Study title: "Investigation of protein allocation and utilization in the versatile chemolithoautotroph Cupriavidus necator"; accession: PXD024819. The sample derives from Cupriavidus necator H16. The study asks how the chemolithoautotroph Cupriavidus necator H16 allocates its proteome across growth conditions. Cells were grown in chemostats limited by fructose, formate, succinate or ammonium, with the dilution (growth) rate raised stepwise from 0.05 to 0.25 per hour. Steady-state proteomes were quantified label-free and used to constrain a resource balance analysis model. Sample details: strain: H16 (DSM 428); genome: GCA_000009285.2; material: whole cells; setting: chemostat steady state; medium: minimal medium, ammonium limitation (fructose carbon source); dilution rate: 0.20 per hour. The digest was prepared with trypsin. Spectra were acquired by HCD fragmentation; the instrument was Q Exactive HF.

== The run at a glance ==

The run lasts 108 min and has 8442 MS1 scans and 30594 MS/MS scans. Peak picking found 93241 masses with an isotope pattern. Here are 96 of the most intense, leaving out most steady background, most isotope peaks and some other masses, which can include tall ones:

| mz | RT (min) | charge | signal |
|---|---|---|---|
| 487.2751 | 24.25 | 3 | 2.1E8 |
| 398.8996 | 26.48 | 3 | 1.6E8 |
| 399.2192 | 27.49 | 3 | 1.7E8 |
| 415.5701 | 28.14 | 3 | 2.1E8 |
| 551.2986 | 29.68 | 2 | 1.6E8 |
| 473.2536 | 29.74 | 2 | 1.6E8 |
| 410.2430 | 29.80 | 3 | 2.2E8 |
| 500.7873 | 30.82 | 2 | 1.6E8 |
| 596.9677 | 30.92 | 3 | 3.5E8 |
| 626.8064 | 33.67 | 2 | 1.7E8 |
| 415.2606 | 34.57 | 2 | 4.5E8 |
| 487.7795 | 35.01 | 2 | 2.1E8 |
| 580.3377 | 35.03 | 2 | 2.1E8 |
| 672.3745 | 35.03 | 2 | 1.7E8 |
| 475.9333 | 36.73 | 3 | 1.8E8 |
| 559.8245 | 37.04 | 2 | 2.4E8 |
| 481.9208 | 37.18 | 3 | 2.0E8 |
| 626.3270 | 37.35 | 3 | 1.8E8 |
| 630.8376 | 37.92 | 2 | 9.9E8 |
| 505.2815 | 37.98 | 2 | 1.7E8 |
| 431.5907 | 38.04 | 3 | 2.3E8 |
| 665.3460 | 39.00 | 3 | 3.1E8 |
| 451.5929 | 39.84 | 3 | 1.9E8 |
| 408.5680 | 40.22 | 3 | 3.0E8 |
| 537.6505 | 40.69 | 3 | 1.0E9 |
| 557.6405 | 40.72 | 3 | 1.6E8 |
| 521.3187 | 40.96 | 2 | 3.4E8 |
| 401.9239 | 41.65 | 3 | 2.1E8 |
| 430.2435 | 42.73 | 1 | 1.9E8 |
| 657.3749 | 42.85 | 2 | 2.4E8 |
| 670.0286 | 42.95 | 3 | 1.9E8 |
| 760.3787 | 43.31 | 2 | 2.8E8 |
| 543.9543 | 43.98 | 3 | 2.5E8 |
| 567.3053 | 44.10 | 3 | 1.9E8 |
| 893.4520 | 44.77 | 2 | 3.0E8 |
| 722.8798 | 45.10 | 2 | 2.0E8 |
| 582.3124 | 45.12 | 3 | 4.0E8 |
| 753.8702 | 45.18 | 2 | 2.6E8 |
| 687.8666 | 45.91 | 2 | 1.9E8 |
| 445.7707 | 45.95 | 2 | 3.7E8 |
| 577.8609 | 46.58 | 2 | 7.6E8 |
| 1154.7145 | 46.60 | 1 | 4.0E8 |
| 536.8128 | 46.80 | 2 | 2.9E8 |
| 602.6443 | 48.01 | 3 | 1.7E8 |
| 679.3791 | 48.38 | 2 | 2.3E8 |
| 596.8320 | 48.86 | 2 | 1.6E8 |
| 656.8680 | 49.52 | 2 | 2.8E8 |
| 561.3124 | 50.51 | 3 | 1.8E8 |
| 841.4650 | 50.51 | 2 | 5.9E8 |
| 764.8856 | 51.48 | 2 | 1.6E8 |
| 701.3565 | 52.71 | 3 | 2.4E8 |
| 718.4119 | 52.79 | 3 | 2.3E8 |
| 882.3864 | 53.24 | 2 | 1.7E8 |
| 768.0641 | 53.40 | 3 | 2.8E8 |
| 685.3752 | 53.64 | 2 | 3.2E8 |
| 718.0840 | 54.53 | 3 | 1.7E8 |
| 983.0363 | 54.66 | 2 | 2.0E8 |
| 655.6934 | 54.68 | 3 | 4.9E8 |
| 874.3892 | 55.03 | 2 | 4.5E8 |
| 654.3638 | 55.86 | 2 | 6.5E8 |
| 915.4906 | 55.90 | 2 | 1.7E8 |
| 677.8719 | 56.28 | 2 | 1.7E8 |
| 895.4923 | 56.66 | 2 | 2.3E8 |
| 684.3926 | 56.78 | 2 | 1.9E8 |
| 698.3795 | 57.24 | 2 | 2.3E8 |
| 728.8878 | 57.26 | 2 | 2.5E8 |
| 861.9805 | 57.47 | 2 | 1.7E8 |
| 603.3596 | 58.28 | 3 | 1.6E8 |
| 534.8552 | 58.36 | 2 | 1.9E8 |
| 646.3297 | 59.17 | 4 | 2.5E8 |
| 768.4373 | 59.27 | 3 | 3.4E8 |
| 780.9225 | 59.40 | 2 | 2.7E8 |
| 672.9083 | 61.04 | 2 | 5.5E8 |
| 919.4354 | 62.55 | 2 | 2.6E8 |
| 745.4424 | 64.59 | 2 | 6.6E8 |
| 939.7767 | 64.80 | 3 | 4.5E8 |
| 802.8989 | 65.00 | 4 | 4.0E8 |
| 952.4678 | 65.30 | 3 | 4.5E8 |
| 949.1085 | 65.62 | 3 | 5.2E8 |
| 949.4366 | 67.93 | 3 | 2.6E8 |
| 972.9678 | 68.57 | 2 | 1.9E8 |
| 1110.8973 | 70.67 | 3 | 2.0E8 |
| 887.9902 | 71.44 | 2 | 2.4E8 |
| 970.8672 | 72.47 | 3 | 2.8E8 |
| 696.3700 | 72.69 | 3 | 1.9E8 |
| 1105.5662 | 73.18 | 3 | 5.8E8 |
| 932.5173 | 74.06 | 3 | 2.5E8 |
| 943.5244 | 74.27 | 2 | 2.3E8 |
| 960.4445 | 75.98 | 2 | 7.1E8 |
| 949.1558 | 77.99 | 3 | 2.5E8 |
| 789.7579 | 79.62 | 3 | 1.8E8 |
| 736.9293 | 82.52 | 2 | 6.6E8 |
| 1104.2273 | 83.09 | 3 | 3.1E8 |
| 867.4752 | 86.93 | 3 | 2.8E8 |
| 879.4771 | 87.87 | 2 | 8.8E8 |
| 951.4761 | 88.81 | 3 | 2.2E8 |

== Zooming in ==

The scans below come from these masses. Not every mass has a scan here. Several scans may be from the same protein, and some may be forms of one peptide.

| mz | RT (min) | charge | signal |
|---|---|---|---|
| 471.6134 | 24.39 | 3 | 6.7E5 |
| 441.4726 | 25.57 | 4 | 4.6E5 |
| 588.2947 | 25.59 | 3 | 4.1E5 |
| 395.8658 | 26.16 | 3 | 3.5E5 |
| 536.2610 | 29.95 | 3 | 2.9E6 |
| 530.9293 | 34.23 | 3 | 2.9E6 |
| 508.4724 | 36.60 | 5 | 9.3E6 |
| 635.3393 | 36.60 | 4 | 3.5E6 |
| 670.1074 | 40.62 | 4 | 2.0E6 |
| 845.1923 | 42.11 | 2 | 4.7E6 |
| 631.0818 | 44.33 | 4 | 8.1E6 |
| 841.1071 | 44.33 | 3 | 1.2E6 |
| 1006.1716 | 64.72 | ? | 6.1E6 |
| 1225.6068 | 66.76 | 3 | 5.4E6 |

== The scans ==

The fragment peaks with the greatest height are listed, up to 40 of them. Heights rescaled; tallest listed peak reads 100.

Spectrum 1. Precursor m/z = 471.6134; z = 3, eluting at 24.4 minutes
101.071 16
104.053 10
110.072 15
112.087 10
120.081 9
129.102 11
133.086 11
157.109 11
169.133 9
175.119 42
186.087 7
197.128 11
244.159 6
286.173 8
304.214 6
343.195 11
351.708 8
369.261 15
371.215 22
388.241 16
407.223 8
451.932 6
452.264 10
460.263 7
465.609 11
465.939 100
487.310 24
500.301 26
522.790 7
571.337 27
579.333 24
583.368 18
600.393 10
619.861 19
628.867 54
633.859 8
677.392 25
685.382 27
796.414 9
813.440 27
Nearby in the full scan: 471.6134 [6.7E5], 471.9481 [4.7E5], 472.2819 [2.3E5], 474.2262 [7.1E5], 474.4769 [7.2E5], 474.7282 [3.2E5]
Putative IDs:
1) RVLMANQLVGRR (confidence 99%)
Annotated peaks: p-NH3+++ 465.939, y11++ 628.867, y1 175.119, b5 571.337, b6 685.382, b7 813.440, b4 500.301, y4 487.310, y10++ 579.333, y3-NH3 371.215, b11++ 619.861, y5-NH3 583.368, Q immonium 101.071, y3 388.241, b3 369.261, p-H2O+++ 465.609, y1-H2O 157.109, b6++ 343.195, y5 600.393, M immonium 104.053, R-NH3 immonium 112.087, b2-NH3++ 120.081, b7-NH3 796.414, b7++ 407.223, b5++ 286.173, AN internal 186.087, y9++ 522.790, y4++ 244.159

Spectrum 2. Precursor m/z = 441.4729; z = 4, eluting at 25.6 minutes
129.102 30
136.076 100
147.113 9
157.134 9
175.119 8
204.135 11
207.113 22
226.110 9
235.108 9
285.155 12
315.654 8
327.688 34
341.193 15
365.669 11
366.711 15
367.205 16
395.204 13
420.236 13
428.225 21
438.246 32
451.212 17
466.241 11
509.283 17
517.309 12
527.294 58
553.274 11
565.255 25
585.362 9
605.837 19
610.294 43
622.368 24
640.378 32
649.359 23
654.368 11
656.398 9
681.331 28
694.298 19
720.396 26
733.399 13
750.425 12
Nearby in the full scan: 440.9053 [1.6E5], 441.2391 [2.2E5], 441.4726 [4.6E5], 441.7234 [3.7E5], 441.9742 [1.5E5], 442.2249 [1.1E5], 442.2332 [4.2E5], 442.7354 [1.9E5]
Putative IDs:
1) RFM(ox)NEYGVQLAPHGK (confidence 99%)
Annotated peaks: Y immonium 136.076, y4 438.246, y1-H2O 129.102, b4 565.255, y6 622.368, b5 694.298, b3 451.212, y5 509.283, y7-NH3++ 367.205, y3 341.193, y7-NH3 733.399, y4-H2O 420.236, GVQ internal 285.155, y7 750.425, y2 204.135, b3++ 226.110, y1 147.113
Likely interfering peptide: RGDVVLAGSAYGR [z=3] - y1 175.119, y3 395.204, b4 428.225, y4 466.241, b5 527.294, y5 553.274, y6 610.294, b6 640.378, y7 681.331

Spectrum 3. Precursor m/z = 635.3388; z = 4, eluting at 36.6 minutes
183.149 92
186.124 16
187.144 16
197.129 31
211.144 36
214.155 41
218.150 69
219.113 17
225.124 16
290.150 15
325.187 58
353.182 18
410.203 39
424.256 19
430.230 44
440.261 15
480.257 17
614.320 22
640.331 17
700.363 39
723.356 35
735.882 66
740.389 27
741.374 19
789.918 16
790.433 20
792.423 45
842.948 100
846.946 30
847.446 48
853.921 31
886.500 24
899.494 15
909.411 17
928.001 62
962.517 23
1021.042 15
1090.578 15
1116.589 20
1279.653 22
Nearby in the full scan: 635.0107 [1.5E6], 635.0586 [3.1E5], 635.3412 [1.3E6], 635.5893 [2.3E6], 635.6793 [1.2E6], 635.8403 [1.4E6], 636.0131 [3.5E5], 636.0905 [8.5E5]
Putative IDs:
1) QLGAGAWGITLATAHQTAAAHAHGVK (confidence 90%)
Annotated peaks: y17++ 842.948, y15++ 735.882, y19++ 928.001, y16++ 792.423, a2 214.155, y14++ 700.363, b5-NH3 410.203, b8-H2O 723.356, y10 962.517, y12++ 614.320, y8 790.433, b8 741.374, b4-NH3 353.182, b6-H2O 480.257, b2-NH3 225.124, y11 1090.578, y18++ 899.494, y20++ 1021.042, y4 440.261

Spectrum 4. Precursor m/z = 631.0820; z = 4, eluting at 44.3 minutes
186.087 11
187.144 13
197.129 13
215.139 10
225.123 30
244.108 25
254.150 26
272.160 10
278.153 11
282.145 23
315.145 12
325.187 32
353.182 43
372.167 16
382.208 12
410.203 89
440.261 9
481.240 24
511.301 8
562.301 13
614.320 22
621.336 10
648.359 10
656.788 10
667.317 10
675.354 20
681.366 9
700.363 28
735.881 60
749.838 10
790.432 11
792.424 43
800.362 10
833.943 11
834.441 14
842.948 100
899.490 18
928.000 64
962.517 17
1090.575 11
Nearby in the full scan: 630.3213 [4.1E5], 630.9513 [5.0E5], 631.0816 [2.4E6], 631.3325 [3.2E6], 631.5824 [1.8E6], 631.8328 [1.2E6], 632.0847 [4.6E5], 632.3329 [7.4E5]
Relative to scan 3, the neutral mass is about 17.03 Da lighter. Shared peaks include that scan's y11, y12++, y14++, y15++, y16++, y17++, y18++ and y19++.
Putative IDs:
1) (pyro)-QLGAGAWGITLATAHQTAAAHAHGVK (confidence 99%)
Annotated peaks: y17++ 842.948, b5 410.203, y19++ 928.000, y15++ 735.881, b4 353.182, y16++ 792.424, a4 325.187, b2 225.123, y14++ 700.363, a3 254.150, WG internal 244.108, b6 481.240, b3 282.145, y12++ 614.320, y18++ 899.490, y10 962.517, GAWG internal 372.167, y17-NH3++ 834.441, IT-CO internal 187.144, y17+++ 562.301, a2 197.129, a5 382.208, GAW internal 315.145, GAG internal 186.087, y11 1090.575, y17-H2O++ 833.943, y8 790.432, IT internal 215.139, GIT internal 272.160, y6 648.359, b7 667.317, y4 440.261, y5 511.301

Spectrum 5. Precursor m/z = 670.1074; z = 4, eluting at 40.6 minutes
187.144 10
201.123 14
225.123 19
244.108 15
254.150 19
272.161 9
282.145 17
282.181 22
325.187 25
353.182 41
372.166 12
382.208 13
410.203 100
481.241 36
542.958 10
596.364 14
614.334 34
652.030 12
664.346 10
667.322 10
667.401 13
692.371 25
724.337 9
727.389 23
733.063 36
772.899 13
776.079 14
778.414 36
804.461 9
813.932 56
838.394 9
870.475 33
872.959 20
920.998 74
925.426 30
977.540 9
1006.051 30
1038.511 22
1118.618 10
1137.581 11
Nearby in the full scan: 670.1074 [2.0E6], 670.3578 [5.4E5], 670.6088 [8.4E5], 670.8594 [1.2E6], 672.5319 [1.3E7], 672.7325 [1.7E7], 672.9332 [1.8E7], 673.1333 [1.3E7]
Compared with scan 4, the neutral mass is about 156.10 Da heavier. Shared peaks include scan 4's b2, b3, b4, b5, b6 and b7. Moved by the same mass, divided by the ion's charge: scan 4's y4 to 596.364 (y5 here), y5 to 667.401 (y6 here), y6 to 804.461 (y7 here), y10 to 1118.618 (y11 here), y12++ to 692.371 (y13++ here).
Putative IDs:
1) (pyro)-QLGAGAWGITLATAHQTAAAHAHGVKR (confidence 99%)
Annotated peaks: b5 410.203, y18++ 920.998, y16++ 813.932, b4 353.182, y21+++ 733.063, y15++ 778.414, b6 481.241, y18+++ 614.334, y17++ 870.475, y20++ 1006.051, a4 325.187, y13++ 692.371, a3 254.150, b2 225.123, b3 282.145, WG internal 244.108, y5 596.364, a5 382.208, y6 667.401, GAWG internal 372.166, y19+++ 652.030, b7 667.322, y11 1118.618, y16+++ 542.958, GIT internal 272.161, y19++ 977.540, y7 804.461, b8 724.337

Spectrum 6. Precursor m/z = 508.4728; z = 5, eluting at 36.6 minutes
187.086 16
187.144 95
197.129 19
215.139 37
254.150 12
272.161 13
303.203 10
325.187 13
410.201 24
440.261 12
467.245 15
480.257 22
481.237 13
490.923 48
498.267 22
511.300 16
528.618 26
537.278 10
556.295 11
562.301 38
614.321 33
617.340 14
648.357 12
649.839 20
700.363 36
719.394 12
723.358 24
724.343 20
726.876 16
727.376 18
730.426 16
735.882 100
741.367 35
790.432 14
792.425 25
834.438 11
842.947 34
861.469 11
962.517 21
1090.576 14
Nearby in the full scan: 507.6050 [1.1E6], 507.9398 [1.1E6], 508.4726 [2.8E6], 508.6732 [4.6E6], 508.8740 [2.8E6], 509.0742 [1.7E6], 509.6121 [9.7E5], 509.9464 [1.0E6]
Same neutral mass as scan 3, at another charge and at about the same time. Recurring here: scan 3's y8, y10, y11, y12++, y14++, y15++, y16++ and y17++.
Putative IDs:
1) QLGAGAWGITLATAHQTAAAHAHGVK (confidence 99%)
Annotated peaks: y15++ 735.882, IT-CO internal 187.144, y15+++ 490.923, y17+++ 562.301, IT internal 215.139, y14++ 700.363, b8 741.367, y17++ 842.947, y12++ 614.321, y16+++ 528.618, y16++ 792.425, b8-H2O 723.358, b5-NH3 410.201, b6-H2O 480.257, b6 498.267, y10 962.517, b8-NH3 724.343, y13++ 649.839, IT-H2O internal 197.129, y15-H2O++ isotope 727.376, y15-H2O++ 726.876, y5 511.300, y14+++ 467.245, y8 790.432, y11 1090.576, b6-NH3 481.237, GIT internal 272.161, GIT-H2O internal 254.150, y7 719.394, y4 440.261, y6 648.357, y9 861.469, y17-NH3++ 834.438, y3 303.203, y11-NH3++ 537.278

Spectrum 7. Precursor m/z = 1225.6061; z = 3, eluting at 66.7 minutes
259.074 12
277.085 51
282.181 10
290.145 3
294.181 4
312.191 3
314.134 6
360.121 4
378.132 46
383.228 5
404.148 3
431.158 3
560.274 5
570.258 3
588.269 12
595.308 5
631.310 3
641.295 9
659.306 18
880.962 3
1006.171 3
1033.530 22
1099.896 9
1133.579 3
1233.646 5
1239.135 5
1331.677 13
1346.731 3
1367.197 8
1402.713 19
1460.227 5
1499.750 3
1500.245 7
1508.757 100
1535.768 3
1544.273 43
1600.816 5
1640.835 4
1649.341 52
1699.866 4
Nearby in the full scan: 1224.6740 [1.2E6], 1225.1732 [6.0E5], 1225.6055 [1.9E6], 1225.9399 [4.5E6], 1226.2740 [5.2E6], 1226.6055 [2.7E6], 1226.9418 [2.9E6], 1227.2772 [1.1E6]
Putative IDs:
1) M(ox)ETPIAPDAAGQTGW(diox)NLLREELSLPAAVLYEDR (confidence 35%)
Annotated peaks: y27++ 1508.757, y30++ 1649.341, b2 277.085, b3 378.132, y28++ 1544.273, y9 1033.530, y25++ 1402.713, b6 659.306, y23++ 1331.677, b2-H2O 259.074, b5 588.269, PIA internal 282.181, y30+++ 1099.896, b6-H2O 641.295, y24++ 1367.197, y27-NH3++ 1500.245, b3-CH4SO 314.134, a5 560.274, b6-CH4SO 595.308, TPIA internal 383.228, y21++ 1239.135, y11 1233.646, y26++ 1460.227, y29++ 1600.816, y31++ 1699.866, b3-H2O 360.121, y30-NH3++ 1640.835, TPI-H2O internal 294.181, TPI internal 312.191, y12 1346.731, y31+++ 1133.579, y28-NH3++ 1535.768, y2 290.145, b5-H2O 570.258, y15++ 880.962, y27-H2O++ 1499.750, a6 631.310

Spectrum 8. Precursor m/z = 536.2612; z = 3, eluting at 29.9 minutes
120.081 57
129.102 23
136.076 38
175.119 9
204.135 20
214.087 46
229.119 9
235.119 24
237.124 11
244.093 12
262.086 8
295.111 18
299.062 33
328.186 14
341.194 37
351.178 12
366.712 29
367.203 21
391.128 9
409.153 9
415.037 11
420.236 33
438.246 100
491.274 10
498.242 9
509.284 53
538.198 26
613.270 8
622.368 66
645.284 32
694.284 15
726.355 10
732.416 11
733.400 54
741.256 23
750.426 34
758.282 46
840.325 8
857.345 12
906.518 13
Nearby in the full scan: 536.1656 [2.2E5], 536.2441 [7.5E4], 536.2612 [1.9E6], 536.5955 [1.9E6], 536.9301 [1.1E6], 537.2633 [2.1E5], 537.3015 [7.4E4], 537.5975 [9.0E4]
Against scan 2, the neutral mass is about 156.10 Da lighter. Recurring here: scan 2's y2, y3, y4, y5, y6 and y7. Moved by the same mass: scan 2's b3 to 295.111 (b2 here), b4 to 409.153 (b3 here), b5 to 538.198 (b4 here).
Putative IDs:
1) FM(ox)NEYGVQLAPHGK (confidence 99%)
Annotated peaks: y4 438.246, y6 622.368, F immonium 120.081, y7-NH3 733.400, y5 509.284, b6 758.282, Y immonium 136.076, y3 341.194, y7 750.426, y4-H2O 420.236, b4 538.198, PH internal 235.119, b6-NH3 741.256, y1-H2O 129.102, y7-NH3++ 367.203, y2 204.135, b2 295.111, b6-CH4SO 694.284, y9 906.518, NE internal 244.093, b7 857.345, b3 409.153, M(ox)NE internal 391.128, M(ox)N internal 262.086, b7-NH3 840.325

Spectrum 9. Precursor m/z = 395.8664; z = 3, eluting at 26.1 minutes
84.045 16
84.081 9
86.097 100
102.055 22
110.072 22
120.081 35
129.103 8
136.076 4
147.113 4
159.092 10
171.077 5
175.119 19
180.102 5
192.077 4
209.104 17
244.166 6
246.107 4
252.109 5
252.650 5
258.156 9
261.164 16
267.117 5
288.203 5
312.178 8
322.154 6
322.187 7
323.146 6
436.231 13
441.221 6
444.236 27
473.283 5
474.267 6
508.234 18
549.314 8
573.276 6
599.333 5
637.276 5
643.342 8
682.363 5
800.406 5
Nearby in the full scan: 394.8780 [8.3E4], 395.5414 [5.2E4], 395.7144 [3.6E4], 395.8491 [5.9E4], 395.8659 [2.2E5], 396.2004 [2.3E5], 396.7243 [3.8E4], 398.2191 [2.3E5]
Putative IDs:
1) LAHNLEWM(ox)R (confidence 99%)
Annotated peaks: L/I immonium 86.097, y3-CH4SO 444.236, H immonium 110.072, E immonium 102.055, y1 175.119, y3 508.234, AH internal 209.104, E-H2O immonium 84.045, b4 436.231, W immonium 159.092, y2-CH4SO 258.156, b5 549.314, b3 322.187, AHN internal 323.146, y2 322.154, y4-CH4SO 573.276, HN internal 252.109, y6-CH4SO 800.406, y4 637.276, y3-NH3++ 246.107

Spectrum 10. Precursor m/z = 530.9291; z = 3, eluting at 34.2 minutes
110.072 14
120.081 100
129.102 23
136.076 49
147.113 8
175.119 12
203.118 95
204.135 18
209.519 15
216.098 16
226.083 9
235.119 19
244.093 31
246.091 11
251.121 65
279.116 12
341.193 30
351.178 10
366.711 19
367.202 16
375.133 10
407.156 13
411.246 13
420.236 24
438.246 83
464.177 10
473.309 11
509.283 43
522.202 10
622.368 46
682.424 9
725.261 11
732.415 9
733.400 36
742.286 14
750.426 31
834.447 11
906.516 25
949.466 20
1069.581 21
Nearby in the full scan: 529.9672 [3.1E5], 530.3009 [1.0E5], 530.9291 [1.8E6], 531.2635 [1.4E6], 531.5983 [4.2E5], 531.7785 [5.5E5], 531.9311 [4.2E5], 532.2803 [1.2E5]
Relative to scan 8, this peptide measures about 16.00 Da lighter. The peaks in common include that scan's y2, y3, y4, y5, y6, y7 and y9. Shifted by that mass: scan 8's b2 to 279.116, b4 to 522.202, b6 to 742.286.
Putative IDs:
1) FMNEYGVQLAPHGK (confidence 99%)
Annotated peaks: F immonium 120.081, y4 438.246, a2 251.121, Y immonium 136.076, y6 622.368, y5 509.283, y7-NH3 733.400, NE internal 244.093, y7 750.426, y3 341.193, y9 906.516, y4-H2O 420.236, y1-H2O 129.102, y10 1069.581, PH internal 235.119, y2 204.135, NE-CO internal 216.098, y7-NH3++ 367.202, H immonium 110.072, b6 742.286, NEY internal 407.156, b2 279.116, MN internal 246.091, b6-NH3 725.261, NEYG internal 464.177, b4 522.202, MNE internal 375.133, NE-H2O internal 226.083, y1 147.113

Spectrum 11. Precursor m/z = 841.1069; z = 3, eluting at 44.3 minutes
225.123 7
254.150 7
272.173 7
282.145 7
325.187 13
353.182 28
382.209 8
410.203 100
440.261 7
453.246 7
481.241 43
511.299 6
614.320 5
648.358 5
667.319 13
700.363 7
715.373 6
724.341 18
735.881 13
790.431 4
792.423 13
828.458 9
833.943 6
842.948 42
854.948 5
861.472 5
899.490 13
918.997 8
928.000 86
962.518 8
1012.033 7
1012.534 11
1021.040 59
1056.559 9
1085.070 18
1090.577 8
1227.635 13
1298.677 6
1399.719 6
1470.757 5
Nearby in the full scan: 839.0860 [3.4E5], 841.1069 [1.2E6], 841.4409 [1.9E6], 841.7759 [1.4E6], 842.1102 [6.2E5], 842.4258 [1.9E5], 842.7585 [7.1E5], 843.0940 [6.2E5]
Same neutral mass as scan 4, in a different charge state and at about the same time. Recurring here: scan 4's y11, y12++, y14++, y15++, y16++, y17++, y18++ and y19++.
Putative IDs:
1) (pyro)-QLGAGAWGITLATAHQTAAAHAHGVK (confidence 99%)
Annotated peaks: b5 410.203, y19++ 928.000, y20++ 1021.040, b6 481.241, y17++ 842.948, b4 353.182, b8 724.341, y22++ 1085.070, y15++ 735.881, y18++ 899.490, y12 1227.635, a4 325.187, y16++ 792.423, b7 667.319, y20-NH3++ 1012.534, y21++ 1056.559, y10 962.518, y11 1090.577, a5 382.209, y19-H2O++ 918.997, y14++ 700.363, y4 440.261, a6 453.246, y20-H2O++ 1012.033, b3 282.145, b2 225.123, a3 254.150, y14 1399.719, y13 1298.677, y5 511.299, y17-H2O++ 833.943, y6 648.358, y12++ 614.320, y15 1470.757, y9 861.472, y8 790.431

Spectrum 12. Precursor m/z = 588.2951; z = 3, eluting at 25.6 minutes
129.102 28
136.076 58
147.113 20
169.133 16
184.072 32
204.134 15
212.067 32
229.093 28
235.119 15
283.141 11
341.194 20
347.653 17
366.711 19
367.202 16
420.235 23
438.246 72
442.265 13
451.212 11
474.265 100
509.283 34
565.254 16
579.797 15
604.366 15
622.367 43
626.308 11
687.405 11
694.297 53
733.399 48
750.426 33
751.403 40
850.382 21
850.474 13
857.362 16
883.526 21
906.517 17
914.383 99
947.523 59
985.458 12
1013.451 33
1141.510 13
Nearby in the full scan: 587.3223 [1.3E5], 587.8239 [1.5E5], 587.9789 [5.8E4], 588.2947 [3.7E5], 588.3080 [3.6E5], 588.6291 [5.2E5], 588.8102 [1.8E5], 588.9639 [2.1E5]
Same neutral mass as scan 2, at another charge and at about the same time. Shared peaks include that scan's b5, y1, y2, y3, y4, y5, y6 and y7.
Putative IDs:
1) RFM(ox)NEYGVQLAPHGK (confidence 99%)
Annotated peaks: b7 914.383, y4 438.246, Y immonium 136.076, b5 694.297, y7-NH3 733.399, y6 622.367, y5 509.283, y7 750.426, b8 1013.451, y1-H2O 129.102, y4-H2O 420.235, b7-CH4SO 850.382, y3 341.194, y1 147.113, y9 906.517, b5++ 347.653, y7-NH3++ 367.202, b6 857.362, b4 565.254, PH internal 235.119, y2 204.134, b9 1141.510, a8 985.458, b3 451.212
Likely interfering peptide: NNPVM(ox)TTIAAK [z=2] - b2 229.093, y6 604.366, y7 751.403, y8 850.474, y9 947.523

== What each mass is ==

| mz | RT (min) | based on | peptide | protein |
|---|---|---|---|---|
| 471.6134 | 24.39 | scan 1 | RVLMANQLVGRR | Amino acid aldolase or racemase (Q0K1X3) |
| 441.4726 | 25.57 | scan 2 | RFM(ox)NEYGVQLAPHGK | Amino acid aldolase or racemase (Q0K1X3) |
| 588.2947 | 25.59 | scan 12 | RFM(ox)NEYGVQLAPHGK | Amino acid aldolase or racemase (Q0K1X3) |
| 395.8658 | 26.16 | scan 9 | LAHNLEWM(ox)R | Amino acid aldolase or racemase (Q0K1X3) |
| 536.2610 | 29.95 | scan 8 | FM(ox)NEYGVQLAPHGK | Amino acid aldolase or racemase (Q0K1X3) |
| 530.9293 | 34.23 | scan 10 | FMNEYGVQLAPHGK | Amino acid aldolase or racemase (Q0K1X3) |
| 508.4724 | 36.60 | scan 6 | QLGAGAWGITLATAHQTAAAHAHGVK | Amino acid aldolase or racemase (Q0K1X3) |
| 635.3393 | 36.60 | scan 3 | QLGAGAWGITLATAHQTAAAHAHGVK | Amino acid aldolase or racemase (Q0K1X3) |
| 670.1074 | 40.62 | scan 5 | (pyro)-QLGAGAWGITLATAHQTAAAHAHGVKR | Amino acid aldolase or racemase (Q0K1X3) |
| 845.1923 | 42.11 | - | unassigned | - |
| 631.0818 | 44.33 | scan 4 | (pyro)-QLGAGAWGITLATAHQTAAAHAHGVK | Amino acid aldolase or racemase (Q0K1X3) |
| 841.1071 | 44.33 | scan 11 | (pyro)-QLGAGAWGITLATAHQTAAAHAHGVK | Amino acid aldolase or racemase (Q0K1X3) |
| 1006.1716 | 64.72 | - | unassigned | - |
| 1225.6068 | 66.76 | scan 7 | M(ox)ETPIAPDAAGQTGW(diox)NLLREELSLPAAVLYEDR (only a guess) | Amino acid aldolase or racemase (Q0K1X3), if the peptide is right |

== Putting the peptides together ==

- Scans 1, 2, 3, 4, 5, 6, 8, 9, 10, 11 and 12: 6 peptides of Amino acid aldolase or racemase (H16_B1211, Q0K1X3). These scans cover residues 54-77 and 88-125 of its 422 residues. Scan 7 may belong here too.